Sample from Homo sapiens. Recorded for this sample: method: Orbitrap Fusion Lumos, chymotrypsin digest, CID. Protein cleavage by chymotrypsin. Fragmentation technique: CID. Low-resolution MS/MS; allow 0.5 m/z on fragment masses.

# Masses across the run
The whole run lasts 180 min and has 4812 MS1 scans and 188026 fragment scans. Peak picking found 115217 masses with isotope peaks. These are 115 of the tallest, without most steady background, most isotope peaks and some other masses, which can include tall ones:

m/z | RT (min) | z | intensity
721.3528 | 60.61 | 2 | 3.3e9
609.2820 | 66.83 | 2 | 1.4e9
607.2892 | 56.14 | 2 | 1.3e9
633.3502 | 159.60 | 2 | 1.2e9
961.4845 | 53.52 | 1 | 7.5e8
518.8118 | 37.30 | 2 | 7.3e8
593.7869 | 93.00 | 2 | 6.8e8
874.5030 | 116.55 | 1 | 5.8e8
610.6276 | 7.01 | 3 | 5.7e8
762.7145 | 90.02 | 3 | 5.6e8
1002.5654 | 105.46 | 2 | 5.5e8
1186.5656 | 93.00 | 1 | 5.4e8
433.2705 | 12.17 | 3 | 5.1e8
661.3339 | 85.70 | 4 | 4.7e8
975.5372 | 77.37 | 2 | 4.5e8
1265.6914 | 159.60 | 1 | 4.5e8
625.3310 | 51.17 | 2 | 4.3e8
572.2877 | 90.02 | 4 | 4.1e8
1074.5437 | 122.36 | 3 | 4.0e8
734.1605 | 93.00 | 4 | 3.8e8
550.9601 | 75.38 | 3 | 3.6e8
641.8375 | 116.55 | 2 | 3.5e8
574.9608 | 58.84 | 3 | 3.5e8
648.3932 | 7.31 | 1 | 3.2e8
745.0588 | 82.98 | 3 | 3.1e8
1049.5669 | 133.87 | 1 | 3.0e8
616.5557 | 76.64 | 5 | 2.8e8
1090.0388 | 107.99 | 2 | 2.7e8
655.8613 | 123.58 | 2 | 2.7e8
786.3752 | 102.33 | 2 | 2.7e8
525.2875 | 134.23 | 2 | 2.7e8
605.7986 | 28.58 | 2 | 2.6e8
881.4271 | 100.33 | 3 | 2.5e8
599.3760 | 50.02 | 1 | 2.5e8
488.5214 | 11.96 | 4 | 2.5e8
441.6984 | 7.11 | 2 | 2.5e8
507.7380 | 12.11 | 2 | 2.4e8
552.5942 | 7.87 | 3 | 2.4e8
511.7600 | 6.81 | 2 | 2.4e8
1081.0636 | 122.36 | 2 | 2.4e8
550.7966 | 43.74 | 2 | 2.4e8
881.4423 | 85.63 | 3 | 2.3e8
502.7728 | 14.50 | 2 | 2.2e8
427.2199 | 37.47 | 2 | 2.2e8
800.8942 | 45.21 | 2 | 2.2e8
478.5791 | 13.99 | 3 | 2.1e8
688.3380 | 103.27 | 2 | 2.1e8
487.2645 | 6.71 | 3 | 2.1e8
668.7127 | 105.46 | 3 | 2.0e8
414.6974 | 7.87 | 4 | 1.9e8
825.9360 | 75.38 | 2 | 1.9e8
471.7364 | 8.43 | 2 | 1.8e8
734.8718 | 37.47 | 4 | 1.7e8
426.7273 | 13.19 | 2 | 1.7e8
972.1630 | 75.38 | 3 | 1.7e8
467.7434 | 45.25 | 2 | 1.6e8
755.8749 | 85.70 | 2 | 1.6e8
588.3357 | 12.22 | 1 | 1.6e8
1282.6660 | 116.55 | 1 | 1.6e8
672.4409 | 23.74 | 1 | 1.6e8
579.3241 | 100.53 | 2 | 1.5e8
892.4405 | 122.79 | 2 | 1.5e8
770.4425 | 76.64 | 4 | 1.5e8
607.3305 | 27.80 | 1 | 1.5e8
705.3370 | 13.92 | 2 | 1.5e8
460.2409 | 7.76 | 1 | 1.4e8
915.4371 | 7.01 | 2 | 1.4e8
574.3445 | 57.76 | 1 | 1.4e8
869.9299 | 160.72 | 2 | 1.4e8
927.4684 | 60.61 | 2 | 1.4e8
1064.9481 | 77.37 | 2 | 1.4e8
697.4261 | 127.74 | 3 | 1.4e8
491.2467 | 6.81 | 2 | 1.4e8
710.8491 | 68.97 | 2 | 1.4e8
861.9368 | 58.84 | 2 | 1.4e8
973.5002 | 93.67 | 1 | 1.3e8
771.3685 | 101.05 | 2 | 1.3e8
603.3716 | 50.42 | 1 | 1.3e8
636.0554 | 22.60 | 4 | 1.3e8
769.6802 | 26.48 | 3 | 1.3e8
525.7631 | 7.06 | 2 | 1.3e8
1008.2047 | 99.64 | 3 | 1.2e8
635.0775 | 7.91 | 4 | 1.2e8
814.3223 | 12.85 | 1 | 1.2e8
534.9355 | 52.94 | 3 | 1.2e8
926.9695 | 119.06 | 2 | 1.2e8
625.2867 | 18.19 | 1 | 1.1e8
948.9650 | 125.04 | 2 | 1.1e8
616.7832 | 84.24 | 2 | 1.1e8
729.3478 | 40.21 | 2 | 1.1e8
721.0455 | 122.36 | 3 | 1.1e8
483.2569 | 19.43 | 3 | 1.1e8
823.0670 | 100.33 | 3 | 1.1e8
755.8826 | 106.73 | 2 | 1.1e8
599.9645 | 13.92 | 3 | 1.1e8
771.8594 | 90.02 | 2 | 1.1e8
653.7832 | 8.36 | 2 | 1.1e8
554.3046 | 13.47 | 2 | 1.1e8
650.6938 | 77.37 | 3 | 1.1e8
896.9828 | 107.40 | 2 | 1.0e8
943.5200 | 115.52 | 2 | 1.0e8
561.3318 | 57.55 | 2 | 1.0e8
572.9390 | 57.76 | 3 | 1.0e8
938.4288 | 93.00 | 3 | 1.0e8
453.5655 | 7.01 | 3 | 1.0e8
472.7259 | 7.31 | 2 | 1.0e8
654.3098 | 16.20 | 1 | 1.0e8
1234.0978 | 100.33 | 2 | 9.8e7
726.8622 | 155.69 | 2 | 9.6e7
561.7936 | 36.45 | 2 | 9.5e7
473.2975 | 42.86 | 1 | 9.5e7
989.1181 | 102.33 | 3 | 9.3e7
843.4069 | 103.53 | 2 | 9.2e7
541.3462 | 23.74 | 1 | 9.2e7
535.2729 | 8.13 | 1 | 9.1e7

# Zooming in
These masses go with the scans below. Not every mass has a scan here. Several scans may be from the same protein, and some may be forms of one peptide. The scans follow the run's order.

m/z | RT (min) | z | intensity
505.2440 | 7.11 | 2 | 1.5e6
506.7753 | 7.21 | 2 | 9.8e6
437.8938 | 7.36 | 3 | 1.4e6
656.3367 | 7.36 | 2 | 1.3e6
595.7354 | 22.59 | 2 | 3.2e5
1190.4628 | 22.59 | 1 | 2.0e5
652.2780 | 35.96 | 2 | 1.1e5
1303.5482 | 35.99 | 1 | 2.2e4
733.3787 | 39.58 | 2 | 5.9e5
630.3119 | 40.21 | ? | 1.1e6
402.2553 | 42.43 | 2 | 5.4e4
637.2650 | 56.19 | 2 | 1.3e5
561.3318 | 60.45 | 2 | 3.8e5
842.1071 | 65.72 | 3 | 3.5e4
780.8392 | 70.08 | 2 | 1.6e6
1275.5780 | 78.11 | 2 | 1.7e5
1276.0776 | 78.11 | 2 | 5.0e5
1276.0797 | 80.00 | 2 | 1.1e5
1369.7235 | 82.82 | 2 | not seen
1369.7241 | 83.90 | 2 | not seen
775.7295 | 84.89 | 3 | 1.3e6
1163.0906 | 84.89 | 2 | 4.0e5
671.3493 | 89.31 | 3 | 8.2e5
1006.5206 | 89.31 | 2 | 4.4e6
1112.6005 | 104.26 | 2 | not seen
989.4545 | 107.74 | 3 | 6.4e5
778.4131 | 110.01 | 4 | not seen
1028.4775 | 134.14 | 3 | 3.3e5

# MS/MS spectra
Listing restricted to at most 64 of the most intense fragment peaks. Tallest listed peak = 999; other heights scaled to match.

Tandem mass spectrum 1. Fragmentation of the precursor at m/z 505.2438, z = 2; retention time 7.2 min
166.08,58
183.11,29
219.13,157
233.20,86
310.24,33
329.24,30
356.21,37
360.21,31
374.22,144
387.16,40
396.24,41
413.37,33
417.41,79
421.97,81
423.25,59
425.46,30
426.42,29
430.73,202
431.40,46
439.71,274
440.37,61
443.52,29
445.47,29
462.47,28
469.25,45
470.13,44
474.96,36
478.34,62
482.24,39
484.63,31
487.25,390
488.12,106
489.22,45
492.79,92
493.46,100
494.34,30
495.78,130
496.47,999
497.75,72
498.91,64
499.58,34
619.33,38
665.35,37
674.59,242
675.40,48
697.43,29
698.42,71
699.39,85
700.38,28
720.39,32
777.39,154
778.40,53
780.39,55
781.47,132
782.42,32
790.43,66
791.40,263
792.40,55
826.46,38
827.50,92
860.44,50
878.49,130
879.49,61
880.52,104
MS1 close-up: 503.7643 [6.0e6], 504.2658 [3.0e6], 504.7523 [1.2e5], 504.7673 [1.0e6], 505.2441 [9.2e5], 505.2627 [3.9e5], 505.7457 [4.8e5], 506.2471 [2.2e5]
Fragment assignments: 219.13 y2 +SL; 360.21 b4; 619.33 b7 +SGN(deam); 720.39 b8 +T; 791.40 b9 +A; 878.49 b10 +S; 439.71 b10++; 487.25 b6-NH3; 860.44 b10-H2O; 496.47 prec-H2O++; 488.12 b6-NH3 isotope; 792.40 b9 isotope; 879.49 b10 isotope
Sequences that fit:
1. SGSKSGN(deam)TASL, probability 95%

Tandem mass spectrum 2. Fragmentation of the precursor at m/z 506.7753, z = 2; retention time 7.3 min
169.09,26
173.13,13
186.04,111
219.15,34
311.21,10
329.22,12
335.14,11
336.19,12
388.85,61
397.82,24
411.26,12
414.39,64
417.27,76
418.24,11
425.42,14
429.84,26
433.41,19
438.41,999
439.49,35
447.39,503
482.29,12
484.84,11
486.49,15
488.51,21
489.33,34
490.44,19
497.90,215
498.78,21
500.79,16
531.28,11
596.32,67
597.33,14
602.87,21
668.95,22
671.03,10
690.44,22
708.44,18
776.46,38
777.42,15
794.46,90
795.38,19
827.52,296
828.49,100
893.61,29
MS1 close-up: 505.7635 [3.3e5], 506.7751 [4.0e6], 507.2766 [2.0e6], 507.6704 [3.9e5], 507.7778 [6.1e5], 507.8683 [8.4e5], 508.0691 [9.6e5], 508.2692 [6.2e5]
Fragment assignments: 219.15 y2 +VT; 417.27 y4 +PT; 827.52 y8; 414.39 y8++; 186.04 b2 +GQ; 482.29 b5 +PKA; 596.32 b6 +N; 794.46 b8 +PT; 397.82 b8++; 893.61 b9 +V; 447.39 b9++; 169.09 b2-NH3; 776.46 b8-H2O; 438.41 b9-H2O++; 497.90 prec-H2O++; 418.24 y4 isotope; 597.33 b6 isotope; 795.38 b8 isotope; 828.49 y8 isotope
Sequences that fit:
1. GQPKANPTVT, probability 99%

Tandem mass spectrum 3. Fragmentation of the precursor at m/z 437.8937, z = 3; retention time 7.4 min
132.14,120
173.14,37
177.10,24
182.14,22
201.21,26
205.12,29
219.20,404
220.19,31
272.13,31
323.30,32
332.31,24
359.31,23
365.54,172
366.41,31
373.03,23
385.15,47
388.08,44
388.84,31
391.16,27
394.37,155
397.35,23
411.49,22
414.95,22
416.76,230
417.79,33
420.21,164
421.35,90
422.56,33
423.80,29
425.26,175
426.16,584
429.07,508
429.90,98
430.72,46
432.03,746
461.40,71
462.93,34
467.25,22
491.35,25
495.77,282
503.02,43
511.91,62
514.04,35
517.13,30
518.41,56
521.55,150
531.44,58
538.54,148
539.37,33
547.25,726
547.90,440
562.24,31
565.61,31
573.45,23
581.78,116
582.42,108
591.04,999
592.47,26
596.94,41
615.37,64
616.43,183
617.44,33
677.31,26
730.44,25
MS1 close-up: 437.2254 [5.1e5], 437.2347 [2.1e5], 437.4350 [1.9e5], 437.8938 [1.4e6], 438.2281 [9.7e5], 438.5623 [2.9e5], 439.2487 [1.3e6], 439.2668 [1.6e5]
Fragment assignments: 132.14 y1 +L; 219.20 y2 +S; 562.24 y6; 547.25 b11++; 365.54 b11+++; 591.04 b12++ +S; 394.37 b12+++; 495.77 y11-H2O++; 538.54 b11-H2O++; 581.78 b12-H2O++; 420.21 a4; 432.03 prec-H2O+++
Sequences that fit:
1. RFSGSKSGNTASL, probability 99%

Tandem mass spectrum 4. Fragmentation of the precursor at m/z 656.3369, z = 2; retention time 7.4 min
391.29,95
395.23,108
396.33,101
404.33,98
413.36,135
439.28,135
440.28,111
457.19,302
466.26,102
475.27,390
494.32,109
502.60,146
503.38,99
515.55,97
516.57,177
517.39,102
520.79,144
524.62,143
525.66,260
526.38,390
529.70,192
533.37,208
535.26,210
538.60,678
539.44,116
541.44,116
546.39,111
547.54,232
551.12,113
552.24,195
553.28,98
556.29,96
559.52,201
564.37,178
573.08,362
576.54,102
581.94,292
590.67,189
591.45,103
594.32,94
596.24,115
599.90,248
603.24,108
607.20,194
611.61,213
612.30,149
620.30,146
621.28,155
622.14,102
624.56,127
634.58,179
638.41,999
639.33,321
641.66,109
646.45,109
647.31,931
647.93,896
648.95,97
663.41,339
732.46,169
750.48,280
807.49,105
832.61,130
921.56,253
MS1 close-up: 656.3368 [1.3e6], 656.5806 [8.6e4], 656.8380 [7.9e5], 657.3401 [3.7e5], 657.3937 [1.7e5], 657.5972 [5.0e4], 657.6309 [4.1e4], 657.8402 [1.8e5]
Fragment assignments: 535.26 b5; 663.41 b6 +K; 750.48 b7 +S; 807.49 b8 +G; 646.45 b6-NH3; 732.46 b7-H2O; 391.29 y4 or b3; 921.56 y10 or b9; 647.31 prec-H2O++
Sequences that fit:
1. RFSGSKSGNTASL, probability 99%

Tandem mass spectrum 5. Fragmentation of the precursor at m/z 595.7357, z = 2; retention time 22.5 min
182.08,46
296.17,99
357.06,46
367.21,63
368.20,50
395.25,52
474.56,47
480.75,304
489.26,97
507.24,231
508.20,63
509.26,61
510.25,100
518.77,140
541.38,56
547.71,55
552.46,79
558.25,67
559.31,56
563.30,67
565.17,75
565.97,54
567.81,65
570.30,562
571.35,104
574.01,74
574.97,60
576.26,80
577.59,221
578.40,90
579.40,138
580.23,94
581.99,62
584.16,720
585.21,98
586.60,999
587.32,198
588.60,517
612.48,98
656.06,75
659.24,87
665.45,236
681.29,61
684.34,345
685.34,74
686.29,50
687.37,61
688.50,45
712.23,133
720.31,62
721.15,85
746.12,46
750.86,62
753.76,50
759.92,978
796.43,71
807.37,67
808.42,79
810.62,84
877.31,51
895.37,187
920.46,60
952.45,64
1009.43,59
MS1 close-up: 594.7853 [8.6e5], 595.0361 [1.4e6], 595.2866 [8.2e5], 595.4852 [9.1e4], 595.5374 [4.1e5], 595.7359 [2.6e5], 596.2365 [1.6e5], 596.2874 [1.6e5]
Fragment assignments: 182.08 y1 +Y; 296.17 y3 +GG; 395.25 y4 +V; 510.25 y5 +D; 684.34 y7 +SS; 507.24 b5; 681.29 b7 +SS; 796.43 b8 +D; 895.37 b9 +V; 952.45 b10 +G; 1009.43 b11 +G; 489.26 b5-H2O; 576.26 b6-H2O; 877.31 b9-H2O; 586.60 prec-H2O++; 508.20 b5 isotope; 685.34 y7 isotope
Sequences that fit:
1. SC(cam)TGTSSDVGGY, probability 99%

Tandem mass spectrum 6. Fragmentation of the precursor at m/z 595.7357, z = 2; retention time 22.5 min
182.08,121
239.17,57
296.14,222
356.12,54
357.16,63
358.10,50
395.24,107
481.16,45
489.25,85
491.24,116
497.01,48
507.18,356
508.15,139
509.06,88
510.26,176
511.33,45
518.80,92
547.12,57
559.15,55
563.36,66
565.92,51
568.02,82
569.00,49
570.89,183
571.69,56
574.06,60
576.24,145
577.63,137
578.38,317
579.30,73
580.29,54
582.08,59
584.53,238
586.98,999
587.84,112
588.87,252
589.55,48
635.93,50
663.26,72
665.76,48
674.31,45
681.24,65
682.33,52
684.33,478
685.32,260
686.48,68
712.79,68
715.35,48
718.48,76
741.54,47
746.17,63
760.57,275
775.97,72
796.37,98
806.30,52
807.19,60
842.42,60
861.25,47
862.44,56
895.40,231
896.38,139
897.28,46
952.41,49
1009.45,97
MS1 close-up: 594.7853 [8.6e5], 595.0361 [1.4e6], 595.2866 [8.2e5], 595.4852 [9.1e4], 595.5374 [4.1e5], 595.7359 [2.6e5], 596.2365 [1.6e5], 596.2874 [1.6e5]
Same precursor as scan 5 and at about the same time. Shared peaks include scan 5's b9, b10, b11, y1, y3, y4, y5 and y7.
Fragment assignments: 182.08 y1 +Y; 239.17 y2 +G; 296.14 y3 +G; 395.24 y4 +V; 510.26 y5 +D; 684.33 y7 +SS; 842.42 y9 +GT; 507.18 b5; 681.24 b7 +SS; 796.37 b8 +D; 895.40 b9 +V; 952.41 b10 +G; 1009.45 b11 +G; 489.25 b5-H2O; 576.24 b6-H2O; 663.26 b7-H2O; 586.98 prec-H2O++; 508.15 b5 isotope; 511.33 y5 isotope; 685.32 y7 isotope; 896.38 b9 isotope
Sequences that fit:
1. SC(cam)TGTSSDVGGY, probability 99%

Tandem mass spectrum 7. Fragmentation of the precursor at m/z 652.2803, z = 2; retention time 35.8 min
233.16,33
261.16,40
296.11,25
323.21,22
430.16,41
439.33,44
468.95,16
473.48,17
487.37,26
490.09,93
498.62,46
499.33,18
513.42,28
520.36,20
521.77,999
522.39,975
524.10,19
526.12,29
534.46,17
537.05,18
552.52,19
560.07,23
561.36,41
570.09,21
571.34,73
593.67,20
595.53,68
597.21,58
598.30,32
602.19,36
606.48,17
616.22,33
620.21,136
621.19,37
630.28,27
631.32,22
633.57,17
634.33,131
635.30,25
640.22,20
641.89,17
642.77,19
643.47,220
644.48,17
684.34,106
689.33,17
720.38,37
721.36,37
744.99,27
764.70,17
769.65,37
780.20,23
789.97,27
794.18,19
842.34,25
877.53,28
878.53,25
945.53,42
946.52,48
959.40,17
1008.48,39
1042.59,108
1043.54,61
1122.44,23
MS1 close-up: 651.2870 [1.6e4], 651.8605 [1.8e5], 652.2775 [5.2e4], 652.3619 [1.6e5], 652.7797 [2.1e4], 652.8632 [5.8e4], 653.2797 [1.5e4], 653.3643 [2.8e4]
Against scan 5, the neutral mass is about 113.09 Da heavier. Shared peaks include scan 5's y3 and y7. Shifted by that mass: scan 5's b5 to 620.21 (b6 here), b9 to 1008.48 (b10 here), b11 to 1122.44 (b12 here).
Fragment assignments: 296.11 y3 +GGY; 597.21 y6 +SDV; 684.34 y7 +S; 842.34 y9 +GT; 620.21 b6; 1008.48 b10; 1122.44 b12 +GG; 602.19 b6-H2O; 643.47 prec-H2O++; 621.19 b6 isotope
Sequences that fit:
1. ISC(cam)TGTSSDVGGY, probability 90%

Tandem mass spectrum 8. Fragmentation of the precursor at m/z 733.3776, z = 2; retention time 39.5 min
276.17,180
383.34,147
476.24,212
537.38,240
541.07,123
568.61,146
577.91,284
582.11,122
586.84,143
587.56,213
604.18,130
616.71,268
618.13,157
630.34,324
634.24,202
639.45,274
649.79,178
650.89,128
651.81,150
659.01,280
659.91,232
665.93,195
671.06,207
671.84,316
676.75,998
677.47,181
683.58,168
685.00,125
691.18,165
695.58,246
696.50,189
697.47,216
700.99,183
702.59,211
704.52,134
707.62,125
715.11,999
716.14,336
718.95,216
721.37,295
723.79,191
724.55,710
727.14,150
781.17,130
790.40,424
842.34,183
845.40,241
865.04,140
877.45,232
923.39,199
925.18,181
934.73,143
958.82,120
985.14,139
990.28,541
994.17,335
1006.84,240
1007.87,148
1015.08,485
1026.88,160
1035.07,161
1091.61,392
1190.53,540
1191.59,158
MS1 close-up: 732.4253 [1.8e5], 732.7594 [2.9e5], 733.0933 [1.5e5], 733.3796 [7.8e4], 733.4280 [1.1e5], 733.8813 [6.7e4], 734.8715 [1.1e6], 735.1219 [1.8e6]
Fragment assignments: 276.17 y3 +SGL; 790.40 b9; 877.45 b10 +S; 990.28 b11 +L; 1091.61 b12 +T; 1190.53 b13 +V; 476.24 y5 or a6; 618.13 b7 or y13++; 724.55 prec-H2O++; 1191.59 b13 isotope
Sequences that fit:
1. SGSKSGNTASLTVSGL, probability 99%

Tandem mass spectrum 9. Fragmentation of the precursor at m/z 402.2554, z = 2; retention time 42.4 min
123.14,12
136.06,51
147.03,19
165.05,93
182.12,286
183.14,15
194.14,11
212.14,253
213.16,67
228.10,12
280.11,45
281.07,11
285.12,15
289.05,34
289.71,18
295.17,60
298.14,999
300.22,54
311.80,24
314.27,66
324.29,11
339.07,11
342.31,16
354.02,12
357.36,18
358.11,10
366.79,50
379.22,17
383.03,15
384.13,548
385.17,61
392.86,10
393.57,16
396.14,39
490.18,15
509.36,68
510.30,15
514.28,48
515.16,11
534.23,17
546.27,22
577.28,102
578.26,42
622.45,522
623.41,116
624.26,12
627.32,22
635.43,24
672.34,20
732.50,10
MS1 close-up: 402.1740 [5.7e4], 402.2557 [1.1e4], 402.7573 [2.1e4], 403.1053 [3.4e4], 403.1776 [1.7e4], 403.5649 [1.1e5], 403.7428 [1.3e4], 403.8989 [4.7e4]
Fragment assignments: 182.12 y1 +Y; 295.17 y2 +I; 635.43 y5 +KVI; 366.79 y6++ +P; 396.14 b4; 509.36 b5 +I; 622.45 b6 +I; 165.05 y1-NH3; 280.11 b3-NH3; 136.06 Y immonium; 510.30 b5 isotope; 623.41 b6 isotope
Sequences that fit:
1. APKVIIY, probability 99%

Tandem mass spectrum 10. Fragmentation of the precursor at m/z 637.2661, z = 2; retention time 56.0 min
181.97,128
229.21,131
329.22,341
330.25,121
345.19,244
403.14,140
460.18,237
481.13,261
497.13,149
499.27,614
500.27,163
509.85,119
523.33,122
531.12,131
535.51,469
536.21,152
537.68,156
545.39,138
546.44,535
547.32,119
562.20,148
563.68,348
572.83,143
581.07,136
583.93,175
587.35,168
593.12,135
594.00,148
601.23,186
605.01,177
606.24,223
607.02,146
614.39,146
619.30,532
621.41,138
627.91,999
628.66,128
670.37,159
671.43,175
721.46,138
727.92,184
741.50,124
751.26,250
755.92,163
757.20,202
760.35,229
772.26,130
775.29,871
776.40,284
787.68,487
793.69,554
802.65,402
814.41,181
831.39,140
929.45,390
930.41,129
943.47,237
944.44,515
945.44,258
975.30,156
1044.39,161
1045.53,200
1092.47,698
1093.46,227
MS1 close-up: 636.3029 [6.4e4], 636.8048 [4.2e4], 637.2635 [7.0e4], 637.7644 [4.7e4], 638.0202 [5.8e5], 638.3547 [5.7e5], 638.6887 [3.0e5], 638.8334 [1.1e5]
Fragment assignments: 181.97 y1 +Y; 345.19 y2 +Y; 460.18 y3 +D; 531.12 y4 +A; 775.29 y6 +DE; 975.30 y8 +AE; 499.27 b5; 614.39 b6 +D; 814.41 b8 +EA; 929.45 b9 +D; 1092.47 b10 +Y; 627.91 prec-H2O++; 500.27 b5 isotope; 776.40 y6 isotope; 930.41 b9 isotope; 1093.46 b10 isotope
Sequences that fit:
1. GLQAEDEADYY, probability 99%

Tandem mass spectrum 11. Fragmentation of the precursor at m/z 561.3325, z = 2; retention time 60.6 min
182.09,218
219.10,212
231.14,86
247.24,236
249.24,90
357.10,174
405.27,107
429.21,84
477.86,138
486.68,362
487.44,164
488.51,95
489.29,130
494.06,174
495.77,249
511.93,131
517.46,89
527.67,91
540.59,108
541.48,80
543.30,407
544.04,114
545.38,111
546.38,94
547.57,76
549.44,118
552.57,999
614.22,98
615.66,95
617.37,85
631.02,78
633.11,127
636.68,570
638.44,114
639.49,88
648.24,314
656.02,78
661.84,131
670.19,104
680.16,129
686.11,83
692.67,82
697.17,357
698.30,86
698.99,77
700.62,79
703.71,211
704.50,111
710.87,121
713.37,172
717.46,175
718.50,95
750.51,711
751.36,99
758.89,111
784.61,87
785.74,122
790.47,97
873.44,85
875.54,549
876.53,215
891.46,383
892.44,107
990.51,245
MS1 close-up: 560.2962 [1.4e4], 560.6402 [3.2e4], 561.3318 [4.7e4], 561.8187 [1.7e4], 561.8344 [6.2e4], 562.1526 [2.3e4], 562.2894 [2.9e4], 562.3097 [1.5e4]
Fragment assignments: 231.14 y2 +VL; 717.46 y7; 875.54 y9 +GT; 511.93 y10++ +F; 247.24 b2 +VF; 405.27 b4 +GT; 790.47 b8; 891.46 b9 +T; 990.51 b10 +V; 700.62 y7-NH3; 873.44 b9-H2O; 219.10 a2; 552.57 prec-H2O++; 718.50 y7 isotope; 876.53 y9 isotope; 892.44 b9 isotope
Sequences that fit:
1. VFGTGTKVTVL, probability 99%

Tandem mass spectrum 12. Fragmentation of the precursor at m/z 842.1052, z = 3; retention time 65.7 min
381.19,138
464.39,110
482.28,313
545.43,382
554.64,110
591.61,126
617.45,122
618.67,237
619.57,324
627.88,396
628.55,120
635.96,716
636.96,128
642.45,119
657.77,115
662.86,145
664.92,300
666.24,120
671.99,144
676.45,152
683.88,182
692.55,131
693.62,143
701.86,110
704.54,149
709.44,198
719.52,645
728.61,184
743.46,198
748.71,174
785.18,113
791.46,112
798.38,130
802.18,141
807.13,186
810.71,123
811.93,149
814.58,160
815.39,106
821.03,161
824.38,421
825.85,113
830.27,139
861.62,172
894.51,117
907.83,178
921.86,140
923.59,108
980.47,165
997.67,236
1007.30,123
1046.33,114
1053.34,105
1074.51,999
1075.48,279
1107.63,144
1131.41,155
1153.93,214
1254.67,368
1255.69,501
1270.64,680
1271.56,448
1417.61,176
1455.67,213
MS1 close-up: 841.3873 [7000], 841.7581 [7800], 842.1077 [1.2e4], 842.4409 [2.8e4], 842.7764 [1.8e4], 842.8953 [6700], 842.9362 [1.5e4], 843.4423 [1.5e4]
Fragment assignments: 1270.64 y12; 635.96 y12++; 1417.61 y13 +F; 709.44 y13++; 482.28 b5; 1107.63 b11; 554.64 b11++; 1254.67 b12 +F; 627.88 b12++; 811.93 b16++; 997.67 b19++ +EEL; 676.45 b13++ or b7-NH3; 1271.56 y12 isotope
Sequences that fit:
1. GQPKANPTVTLFPPSSEELQANKA, probability 90%

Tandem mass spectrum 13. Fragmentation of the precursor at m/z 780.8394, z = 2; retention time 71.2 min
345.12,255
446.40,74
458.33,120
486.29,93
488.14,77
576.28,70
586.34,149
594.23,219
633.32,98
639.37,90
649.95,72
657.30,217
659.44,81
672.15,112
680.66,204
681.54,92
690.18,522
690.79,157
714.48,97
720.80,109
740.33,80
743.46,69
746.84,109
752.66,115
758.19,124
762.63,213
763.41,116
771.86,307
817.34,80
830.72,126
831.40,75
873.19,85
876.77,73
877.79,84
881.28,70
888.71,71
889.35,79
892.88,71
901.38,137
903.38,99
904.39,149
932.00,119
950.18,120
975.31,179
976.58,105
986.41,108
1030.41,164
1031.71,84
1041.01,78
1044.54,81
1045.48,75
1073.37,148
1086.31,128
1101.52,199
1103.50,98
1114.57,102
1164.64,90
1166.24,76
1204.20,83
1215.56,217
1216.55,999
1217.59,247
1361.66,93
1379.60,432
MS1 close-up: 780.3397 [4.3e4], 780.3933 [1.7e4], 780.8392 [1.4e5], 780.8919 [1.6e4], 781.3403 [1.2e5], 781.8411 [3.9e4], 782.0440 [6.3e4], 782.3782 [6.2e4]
Fragment assignments: 345.12 y2 +YY; 904.39 y7; 975.31 y8 +A; 1103.50 y9 +Q; 458.33 b5; 586.34 b6 +Q; 657.30 b7 +A; 901.38 b9 +ED; 1030.41 b10 +E; 1101.52 b11 +A; 1216.55 b12 +D; 1379.60 b13 +Y; 1086.31 y9-NH3; 639.37 b7-H2O; 1361.66 b13-H2O; 771.86 prec-H2O++; 1217.59 b12 isotope
Sequences that fit:
1. TISGVQAEDEADYY, probability 65%
2. TVSGLQAEDEADYY, probability 25%

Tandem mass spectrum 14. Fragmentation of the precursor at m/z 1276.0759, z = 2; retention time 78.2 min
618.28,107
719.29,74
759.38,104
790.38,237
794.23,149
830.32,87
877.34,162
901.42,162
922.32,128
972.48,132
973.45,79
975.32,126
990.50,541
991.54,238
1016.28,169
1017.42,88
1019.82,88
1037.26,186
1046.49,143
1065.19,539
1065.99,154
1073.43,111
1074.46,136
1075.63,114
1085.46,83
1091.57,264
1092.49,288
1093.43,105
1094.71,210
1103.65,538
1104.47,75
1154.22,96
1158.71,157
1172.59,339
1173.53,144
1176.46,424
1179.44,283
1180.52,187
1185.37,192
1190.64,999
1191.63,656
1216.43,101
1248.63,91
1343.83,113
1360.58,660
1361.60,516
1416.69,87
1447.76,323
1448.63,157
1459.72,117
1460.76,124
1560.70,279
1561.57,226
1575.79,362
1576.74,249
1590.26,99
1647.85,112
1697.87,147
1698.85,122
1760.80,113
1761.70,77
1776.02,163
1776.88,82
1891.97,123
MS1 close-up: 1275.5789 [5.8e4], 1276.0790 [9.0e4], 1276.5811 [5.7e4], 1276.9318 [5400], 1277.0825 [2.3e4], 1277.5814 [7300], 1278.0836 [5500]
Relative to scan 8, the neutral mass is about 1085.40 Da heavier. Recurring here: that scan's b9, b10, b11, b12 and b13. Shifted by that mass: that scan's y3 to 1361.60 (y12 here).
Fragment assignments: 975.32 y8; 1361.60 y12; 1460.76 y13 +V; 618.28 b7; 719.29 b8 +T; 790.38 b9 +A; 877.34 b10 +S; 990.50 b11 +L; 1091.57 b12 +T; 1190.64 b13 +V; 1447.76 b16 +SGL; 1647.85 b18 +Q(deam)A; 1891.97 b20 +ED; 1046.49 b22++ +EA; 972.48 b11-H2O; 1074.46 b12-NH3; 1172.59 b13-H2O; 991.54 b11 isotope; 1075.63 b12-NH3 isotope; 1173.53 b13-H2O isotope; 1191.63 b13 isotope; 1448.63 b16 isotope
Sequences that fit:
1. SGSKSGNTASLTVSGLQ(deam)AEDEADYY, probability 60%
2. SGSKSGNTASLTVSGLQAEDEADYY at M+1, probability 25%

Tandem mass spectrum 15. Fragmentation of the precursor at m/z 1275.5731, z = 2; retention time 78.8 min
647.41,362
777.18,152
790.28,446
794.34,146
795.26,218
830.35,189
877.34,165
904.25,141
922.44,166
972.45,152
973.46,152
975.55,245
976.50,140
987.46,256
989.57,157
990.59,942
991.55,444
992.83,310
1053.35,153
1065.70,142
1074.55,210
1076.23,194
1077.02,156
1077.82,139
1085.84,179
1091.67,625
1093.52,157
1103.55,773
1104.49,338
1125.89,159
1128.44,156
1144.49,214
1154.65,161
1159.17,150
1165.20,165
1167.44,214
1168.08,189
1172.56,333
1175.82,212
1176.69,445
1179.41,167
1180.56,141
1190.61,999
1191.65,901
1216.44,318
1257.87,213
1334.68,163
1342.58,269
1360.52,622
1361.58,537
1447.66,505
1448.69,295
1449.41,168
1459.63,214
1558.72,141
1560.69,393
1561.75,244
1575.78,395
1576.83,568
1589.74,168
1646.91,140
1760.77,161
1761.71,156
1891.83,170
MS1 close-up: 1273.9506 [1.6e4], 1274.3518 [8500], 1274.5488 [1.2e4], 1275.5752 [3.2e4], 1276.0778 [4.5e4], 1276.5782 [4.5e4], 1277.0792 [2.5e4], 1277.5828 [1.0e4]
Compared with scan 8, the neutral mass is about 1084.39 Da heavier. The peaks in common include that scan's b9, b10, b11, b12 and b13. Moved by the same mass: scan 8's y3 to 1360.52 (y12 here).
Fragment assignments: 904.25 y7; 975.55 y8 +A; 1103.55 y9 +Q; 1216.44 y10 +L; 1360.52 y12 +SG; 1459.63 y13 +V; 1560.69 y14 +T; 1760.77 y16 +SL; 790.28 b9; 877.34 b10 +S; 990.59 b11 +L; 1091.67 b12 +T; 1190.61 b13 +V; 1334.68 b15 +SG; 1447.66 b16 +L; 1575.78 b17 +Q; 1646.91 b18 +A; 1342.58 y12-H2O; 972.45 b11-H2O; 1074.55 b12-NH3; 1172.56 b13-H2O; 1558.72 b17-NH3; 976.50 y8 isotope; 991.55 b11 isotope; 1104.49 y9 isotope; 1191.65 b13 isotope; 1361.58 y12 isotope; 1448.69 b16 isotope; 1561.75 y14 isotope; 1761.71 y16 isotope
Sequences that fit:
1. SGSKSGNTASLTVSGLQAEDEADYY, probability 90%

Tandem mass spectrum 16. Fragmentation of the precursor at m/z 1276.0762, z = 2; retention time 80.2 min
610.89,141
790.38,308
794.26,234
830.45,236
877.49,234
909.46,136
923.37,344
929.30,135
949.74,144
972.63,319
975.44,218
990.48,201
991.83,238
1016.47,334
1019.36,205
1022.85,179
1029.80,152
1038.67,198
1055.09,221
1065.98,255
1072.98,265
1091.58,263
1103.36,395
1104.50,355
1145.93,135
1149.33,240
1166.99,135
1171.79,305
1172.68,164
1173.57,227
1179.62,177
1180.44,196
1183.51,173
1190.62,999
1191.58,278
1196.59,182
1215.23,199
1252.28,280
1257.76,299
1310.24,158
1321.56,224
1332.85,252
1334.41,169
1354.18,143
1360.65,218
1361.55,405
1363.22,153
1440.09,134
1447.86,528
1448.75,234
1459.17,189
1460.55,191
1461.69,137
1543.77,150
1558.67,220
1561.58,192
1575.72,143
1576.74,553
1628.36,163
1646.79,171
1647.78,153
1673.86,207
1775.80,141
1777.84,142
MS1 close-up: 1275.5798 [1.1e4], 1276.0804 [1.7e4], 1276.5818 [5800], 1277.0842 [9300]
Fragment assignments: 975.44 y8; 1361.55 y12; 1460.55 y13 +V; 1561.58 y14 +T; 790.38 b9; 877.49 b10 +S; 990.48 b11 +L; 1091.58 b12 +T; 1190.62 b13 +V; 1447.86 b16 +SGL; 1576.74 b17 +Q(deam); 972.63 b11-H2O; 1173.57 b13-NH3; 1191.58 b13 isotope; 1448.75 b16 isotope; 1461.69 y13 isotope
Sequences that fit:
1. SGSKSGNTASLTVSGLQ(deam)AEDEADYY, probability 40%
2. SGSKSGNTASLTVSGLQAEDEADYY at M+1, probability 40%

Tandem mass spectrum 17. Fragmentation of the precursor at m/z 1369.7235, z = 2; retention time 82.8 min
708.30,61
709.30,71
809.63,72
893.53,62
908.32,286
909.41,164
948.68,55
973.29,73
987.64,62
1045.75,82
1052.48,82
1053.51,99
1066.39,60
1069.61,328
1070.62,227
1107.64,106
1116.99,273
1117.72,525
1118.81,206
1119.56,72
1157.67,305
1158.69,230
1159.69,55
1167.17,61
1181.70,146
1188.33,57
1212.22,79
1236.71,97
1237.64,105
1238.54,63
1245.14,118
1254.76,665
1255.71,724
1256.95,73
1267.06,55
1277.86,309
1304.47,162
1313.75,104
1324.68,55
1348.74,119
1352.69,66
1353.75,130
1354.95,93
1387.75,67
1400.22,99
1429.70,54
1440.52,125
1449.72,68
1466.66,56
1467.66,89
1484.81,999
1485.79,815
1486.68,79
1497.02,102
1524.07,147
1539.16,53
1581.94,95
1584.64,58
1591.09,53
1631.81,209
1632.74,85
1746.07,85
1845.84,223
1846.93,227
Compared with scan 12, this peptide measures about 214.14 Da heavier. Shared peaks include scan 12's b11 and b12. Moved by the same mass: that scan's y12 to 1484.81 (y14 here), y13 to 1631.81 (y15 here).
Fragment assignments: 987.64 y9; 1387.75 y13; 1484.81 y14 +P; 1631.81 y15 +F; 973.29 y18++ +VTL; 893.53 b9; 1107.64 b11 +TL; 1254.76 b12 +F; 1304.47 b25++; 1236.71 b12-H2O; 1237.64 b12-NH3; 1238.54 b12-NH3 isotope; 1485.79 y14 isotope; 1632.74 y15 isotope
Sequences that fit:
1. GQPKANPTVTLFPPSSEELQANKATL, probability 90%

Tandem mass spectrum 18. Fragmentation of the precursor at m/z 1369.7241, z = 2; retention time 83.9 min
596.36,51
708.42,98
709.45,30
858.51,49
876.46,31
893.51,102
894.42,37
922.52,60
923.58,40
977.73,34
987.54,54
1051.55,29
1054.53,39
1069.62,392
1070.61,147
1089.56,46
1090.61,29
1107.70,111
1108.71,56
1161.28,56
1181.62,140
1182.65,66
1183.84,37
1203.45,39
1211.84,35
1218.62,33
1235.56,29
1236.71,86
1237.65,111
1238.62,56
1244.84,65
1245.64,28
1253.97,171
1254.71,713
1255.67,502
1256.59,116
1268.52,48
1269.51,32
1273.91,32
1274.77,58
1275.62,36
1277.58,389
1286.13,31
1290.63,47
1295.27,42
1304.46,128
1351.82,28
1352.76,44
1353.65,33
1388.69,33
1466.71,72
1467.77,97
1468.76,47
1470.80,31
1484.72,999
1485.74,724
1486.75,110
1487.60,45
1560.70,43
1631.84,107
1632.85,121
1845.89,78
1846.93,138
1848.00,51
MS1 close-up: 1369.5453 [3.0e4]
Same precursor as scan 17. The peaks in common include scan 17's b9, b11, b12, b25++, y9, y14 and y15.
Fragment assignments: 858.51 y8; 987.54 y9 +E; 1290.63 y12 +SSE; 1484.72 y14 +PP; 1631.84 y15 +F; 1845.89 y17 +TL; 1277.58 y24++; 596.36 b6; 893.51 b9 +PTV; 1107.70 b11 +TL; 1254.71 b12 +F; 1351.82 b13 +P; 1253.97 b24++; 1304.46 b25++ +T; 1466.71 y14-H2O; 1467.77 y14-NH3; 876.46 b9-NH3; 1089.56 b11-H2O; 1236.71 b12-H2O; 1237.65 b12-NH3; 894.42 b9 isotope; 1108.71 b11 isotope; 1238.62 b12-NH3 isotope; 1255.67 b12 isotope; 1468.76 y14-NH3 isotope; 1485.74 y14 isotope; 1632.85 y15 isotope
Sequences that fit:
1. GQPKANPTVTLFPPSSEELQANKATL, probability 99%

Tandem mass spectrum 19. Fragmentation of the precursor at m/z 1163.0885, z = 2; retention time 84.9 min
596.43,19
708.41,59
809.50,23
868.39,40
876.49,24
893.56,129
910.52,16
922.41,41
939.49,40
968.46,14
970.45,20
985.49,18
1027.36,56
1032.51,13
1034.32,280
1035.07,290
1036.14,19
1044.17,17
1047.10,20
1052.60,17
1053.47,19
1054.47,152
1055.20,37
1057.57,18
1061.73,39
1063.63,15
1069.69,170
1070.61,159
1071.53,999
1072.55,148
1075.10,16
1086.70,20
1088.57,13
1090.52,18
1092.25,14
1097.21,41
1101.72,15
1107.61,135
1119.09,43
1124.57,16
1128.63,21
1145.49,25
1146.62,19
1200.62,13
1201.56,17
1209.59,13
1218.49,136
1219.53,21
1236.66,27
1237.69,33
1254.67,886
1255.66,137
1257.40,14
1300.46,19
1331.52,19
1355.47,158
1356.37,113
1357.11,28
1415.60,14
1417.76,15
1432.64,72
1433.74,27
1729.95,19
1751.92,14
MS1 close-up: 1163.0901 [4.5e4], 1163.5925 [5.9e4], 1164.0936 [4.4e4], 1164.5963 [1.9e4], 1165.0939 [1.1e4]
Compared with scan 12, this peptide measures about 199.13 Da lighter. The peaks in common include scan 12's b11 and b12. Shifted by that mass: that scan's y12 to 1071.53 (y10 here), y13 to 1218.49 (y11 here).
Fragment assignments: 1071.53 y10; 1218.49 y11 +F; 1432.64 y13 +TL; 893.56 b9; 1107.61 b11 +TL; 1254.67 b12 +F; 1751.92 b17; 1097.21 b21++; 1054.47 y10-NH3; 876.49 b9-NH3; 1236.66 b12-H2O; 1237.69 b12-NH3; 1072.55 y10 isotope; 1219.53 y11 isotope; 1255.66 b12 isotope; 1433.74 y13 isotope
Sequences that fit:
1. GQPKANPTVTLFPPSSEELQAN, probability 90%

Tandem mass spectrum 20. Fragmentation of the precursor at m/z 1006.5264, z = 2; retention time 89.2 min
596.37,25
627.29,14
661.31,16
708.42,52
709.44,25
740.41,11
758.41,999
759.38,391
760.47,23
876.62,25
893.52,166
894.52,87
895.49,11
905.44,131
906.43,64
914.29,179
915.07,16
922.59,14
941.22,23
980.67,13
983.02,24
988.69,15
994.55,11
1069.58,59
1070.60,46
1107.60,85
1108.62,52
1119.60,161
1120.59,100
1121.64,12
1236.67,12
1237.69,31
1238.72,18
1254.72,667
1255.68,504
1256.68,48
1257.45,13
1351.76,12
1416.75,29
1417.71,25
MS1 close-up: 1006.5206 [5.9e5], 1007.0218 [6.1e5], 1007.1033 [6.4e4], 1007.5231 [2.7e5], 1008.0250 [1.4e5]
Against scan 19, this peptide measures about 313.12 Da lighter. Recurring here: scan 19's b9, b11 and b12. Moved by the same mass: that scan's y10 to 758.41 (y7 here), y11 to 905.44 (y8 here), y13 to 1119.60 (y10 here).
Fragment assignments: 661.31 y6; 758.41 y7 +P; 905.44 y8 +F; 1119.60 y10 +TL; 1416.75 y13 +PTV; 914.29 y17++; 596.37 b6; 893.52 b9 +PTV; 994.55 b10 +T; 1107.60 b11 +L; 1254.72 b12 +F; 1351.76 b13 +P; 1236.67 b12-H2O; 1237.69 b12-NH3; 759.38 y7 isotope; 894.52 b9 isotope; 906.43 y8 isotope; 1108.62 b11 isotope; 1120.59 y10 isotope; 1238.72 b12-NH3 isotope; 1255.68 b12 isotope; 1417.71 y13 isotope
Sequences that fit:
1. GQPKANPTVTLFPPSSEEL, probability 99%

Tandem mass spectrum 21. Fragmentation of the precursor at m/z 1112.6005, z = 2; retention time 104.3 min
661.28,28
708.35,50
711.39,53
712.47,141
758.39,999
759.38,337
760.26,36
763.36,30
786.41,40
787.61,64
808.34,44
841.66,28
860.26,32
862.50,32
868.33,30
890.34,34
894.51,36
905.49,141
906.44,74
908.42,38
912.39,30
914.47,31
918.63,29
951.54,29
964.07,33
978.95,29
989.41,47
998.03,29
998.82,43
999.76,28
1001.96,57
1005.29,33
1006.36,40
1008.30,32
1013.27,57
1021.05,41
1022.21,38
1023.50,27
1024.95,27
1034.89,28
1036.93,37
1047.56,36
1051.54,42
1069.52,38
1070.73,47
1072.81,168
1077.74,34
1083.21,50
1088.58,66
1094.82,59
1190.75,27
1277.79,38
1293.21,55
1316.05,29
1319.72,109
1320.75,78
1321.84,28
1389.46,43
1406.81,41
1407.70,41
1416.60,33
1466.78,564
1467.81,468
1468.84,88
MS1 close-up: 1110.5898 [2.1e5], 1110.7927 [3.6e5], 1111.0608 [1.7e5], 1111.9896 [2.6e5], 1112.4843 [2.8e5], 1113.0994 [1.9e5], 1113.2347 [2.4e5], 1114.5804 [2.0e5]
Compared with scan 20, the neutral mass is about 212.15 Da heavier. The peaks in common include scan 20's y6, y7 and y13. Moved by the same mass: scan 20's b6 to 808.34 (b8 here), b12 to 1466.78 (b14 here).
Fragment assignments: 661.28 y6; 758.39 y7 +P; 1416.60 y13; 808.34 b8; 1466.78 b14; 1088.58 b11-NH3; 905.49 b9 or y8; 1319.72 y12 or b13; 759.38 y7 isotope; 1467.81 b14 isotope
Sequences that fit:
1. VLGQPKANPTVTLFPPSSEEL, probability 85%

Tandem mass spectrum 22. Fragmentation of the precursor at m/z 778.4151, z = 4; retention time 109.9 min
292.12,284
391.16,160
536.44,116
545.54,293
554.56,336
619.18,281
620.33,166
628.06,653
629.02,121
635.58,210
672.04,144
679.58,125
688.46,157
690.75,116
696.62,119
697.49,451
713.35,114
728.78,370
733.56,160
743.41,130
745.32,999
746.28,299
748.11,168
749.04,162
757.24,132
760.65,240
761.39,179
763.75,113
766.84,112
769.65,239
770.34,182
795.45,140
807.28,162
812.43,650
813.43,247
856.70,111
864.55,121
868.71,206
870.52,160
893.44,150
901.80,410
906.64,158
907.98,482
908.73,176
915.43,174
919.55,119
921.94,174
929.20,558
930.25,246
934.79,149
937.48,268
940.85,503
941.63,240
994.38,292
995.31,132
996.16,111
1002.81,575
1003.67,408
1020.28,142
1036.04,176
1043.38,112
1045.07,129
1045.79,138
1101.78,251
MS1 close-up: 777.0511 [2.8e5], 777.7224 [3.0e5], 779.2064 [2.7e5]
Relative to scan 12, the neutral mass is about 586.34 Da heavier. Shared peaks include scan 12's b11++ and b12++. Shifted by that mass, divided by the ion's charge: that scan's y12++ to 929.20 (y17++ here), y13++ to 1002.81 (y18++ here).
Fragment assignments: 292.12 y2 +C(cam)L; 391.16 y3 +V; 929.20 y17++; 1002.81 y18++ +F; 893.44 b9; 994.38 b10 +T; 554.56 b11++ +L; 628.06 b12++ +F; 812.43 b16++ or b23+++; 940.85 b18++ or b27+++; 995.31 b10 isotope
Sequences that fit:
1. GQPKANPTVTLFPPSSEELQANKATLVC(cam)L, probability 90%

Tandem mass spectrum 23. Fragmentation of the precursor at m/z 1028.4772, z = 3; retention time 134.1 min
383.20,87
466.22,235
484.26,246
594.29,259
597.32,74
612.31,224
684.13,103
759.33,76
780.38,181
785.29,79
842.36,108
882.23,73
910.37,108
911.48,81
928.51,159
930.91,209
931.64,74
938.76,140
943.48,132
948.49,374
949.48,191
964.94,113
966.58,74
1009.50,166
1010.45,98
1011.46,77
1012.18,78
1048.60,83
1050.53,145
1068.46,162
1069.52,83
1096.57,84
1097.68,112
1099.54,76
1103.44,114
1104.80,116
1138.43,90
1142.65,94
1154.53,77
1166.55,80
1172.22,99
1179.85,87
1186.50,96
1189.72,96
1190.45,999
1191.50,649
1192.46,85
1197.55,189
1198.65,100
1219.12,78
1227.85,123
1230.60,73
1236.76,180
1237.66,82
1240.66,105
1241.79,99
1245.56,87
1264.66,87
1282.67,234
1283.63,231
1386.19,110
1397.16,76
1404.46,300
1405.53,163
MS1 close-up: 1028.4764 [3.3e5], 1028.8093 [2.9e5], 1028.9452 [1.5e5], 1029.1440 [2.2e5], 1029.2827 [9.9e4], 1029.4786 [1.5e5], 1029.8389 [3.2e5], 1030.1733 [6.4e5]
Fragment assignments: 597.32 y6; 785.29 y8 +TS; 842.36 y9 +G; 943.48 y10 +T; 1103.44 y11 +C(cam); 1190.45 y12 +S; 1404.46 y14 +TI; 383.20 b4; 484.26 b5 +T; 612.31 b6 +Q; 466.22 b5-H2O; 594.29 b6-H2O; 1191.50 y12 isotope; 1405.53 y14 isotope
Sequences that fit:
1. (pyro)-QSALTQPPSASGSLGQSVTISC(cam)TGTSSDVGGY, probability 90%

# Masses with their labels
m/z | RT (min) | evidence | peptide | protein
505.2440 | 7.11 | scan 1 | SGSKSGN(deam)TASL | Immunoglobulin lambda-1 light chain (P0DOX8) (or a close relative)
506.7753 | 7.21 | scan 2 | GQPKANPTVT | Immunoglobulin lambda-1 light chain (P0DOX8) (or a close relative)
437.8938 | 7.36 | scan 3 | RFSGSKSGNTASL | Immunoglobulin lambda-1 light chain (P0DOX8) (or a close relative)
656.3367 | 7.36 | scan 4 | RFSGSKSGNTASL | Immunoglobulin lambda-1 light chain (P0DOX8) (or a close relative)
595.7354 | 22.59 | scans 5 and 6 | SC(cam)TGTSSDVGGY | Immunoglobulin lambda-1 light chain (P0DOX8) (or a close relative)
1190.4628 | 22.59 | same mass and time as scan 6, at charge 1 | SC(cam)TGTSSDVGGY | Immunoglobulin lambda-1 light chain (P0DOX8) (or a close relative)
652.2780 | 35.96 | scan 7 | ISC(cam)TGTSSDVGGY | Immunoglobulin lambda-1 light chain (P0DOX8) (or a close relative)
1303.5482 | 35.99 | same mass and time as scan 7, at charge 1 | ISC(cam)TGTSSDVGGY | Immunoglobulin lambda-1 light chain (P0DOX8) (or a close relative)
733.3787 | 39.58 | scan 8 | SGSKSGNTASLTVSGL | Immunoglobulin lambda-1 light chain (P0DOX8) (or a close relative)
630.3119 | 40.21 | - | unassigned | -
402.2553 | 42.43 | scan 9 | APKVIIY | Immunoglobulin lambda-1 light chain (P0DOX8)
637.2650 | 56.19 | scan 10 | GLQAEDEADYY | Immunoglobulin lambda-1 light chain (P0DOX8) (or a close relative)
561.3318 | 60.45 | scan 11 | VFGTGTKVTVL | Immunoglobulin lambda-1 light chain (P0DOX8) (or a close relative)
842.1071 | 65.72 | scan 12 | GQPKANPTVTLFPPSSEELQANKA | Immunoglobulin lambda-1 light chain (P0DOX8) (or a close relative)
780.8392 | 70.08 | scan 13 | TISGVQAEDEADYY (uncertain) | IGLV3-25 (or a close relative), if the peptide is right
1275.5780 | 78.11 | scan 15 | SGSKSGNTASLTVSGLQAEDEADYY | Immunoglobulin lambda-1 light chain (P0DOX8) (or a close relative)
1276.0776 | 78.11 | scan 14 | SGSKSGNTASLTVSGLQ(deam)AEDEADYY (uncertain) | Immunoglobulin lambda-1 light chain (P0DOX8) (or a close relative)
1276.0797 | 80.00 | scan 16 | SGSKSGNTASLTVSGLQ(deam)AEDEADYY (only a guess) | Immunoglobulin lambda-1 light chain (P0DOX8) (or a close relative), if the peptide is right
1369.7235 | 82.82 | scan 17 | GQPKANPTVTLFPPSSEELQANKATL | Immunoglobulin lambda-1 light chain (P0DOX8) (or a close relative)
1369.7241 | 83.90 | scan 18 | GQPKANPTVTLFPPSSEELQANKATL | Immunoglobulin lambda-1 light chain (P0DOX8) (or a close relative)
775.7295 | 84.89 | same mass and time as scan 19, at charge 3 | GQPKANPTVTLFPPSSEELQAN | Immunoglobulin lambda-1 light chain (P0DOX8) (or a close relative)
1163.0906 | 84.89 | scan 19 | GQPKANPTVTLFPPSSEELQAN | Immunoglobulin lambda-1 light chain (P0DOX8) (or a close relative)
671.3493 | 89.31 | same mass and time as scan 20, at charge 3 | GQPKANPTVTLFPPSSEEL | Immunoglobulin lambda-1 light chain (P0DOX8) (or a close relative)
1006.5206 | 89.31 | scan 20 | GQPKANPTVTLFPPSSEEL | Immunoglobulin lambda-1 light chain (P0DOX8) (or a close relative)
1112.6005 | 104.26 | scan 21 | VLGQPKANPTVTLFPPSSEEL | Immunoglobulin lambda-1 light chain (P0DOX8) (or a close relative)
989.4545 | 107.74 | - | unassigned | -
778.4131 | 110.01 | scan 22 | GQPKANPTVTLFPPSSEELQANKATLVC(cam)L | Immunoglobulin lambda-1 light chain (P0DOX8) (or a close relative)
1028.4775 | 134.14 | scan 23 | (pyro)-QSALTQPPSASGSLGQSVTISC(cam)TGTSSDVGGY | Immunoglobulin lambda-1 light chain (P0DOX8)

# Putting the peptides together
- Scans 1, 2, 3, 4, 5, 6, 7, 8, 9, 10, 11, 12, 14, 15, 17, 18, 19, 20, 21, 22 and 23: 17 peptides of Immunoglobulin lambda-1 light chain (P0DOX8). These scans cover residues 1-32, 45-51, 63-89 and 100-139 of its 216 residues. 15 of the peptides could also come from a close relative. Scan 16 may belong here too.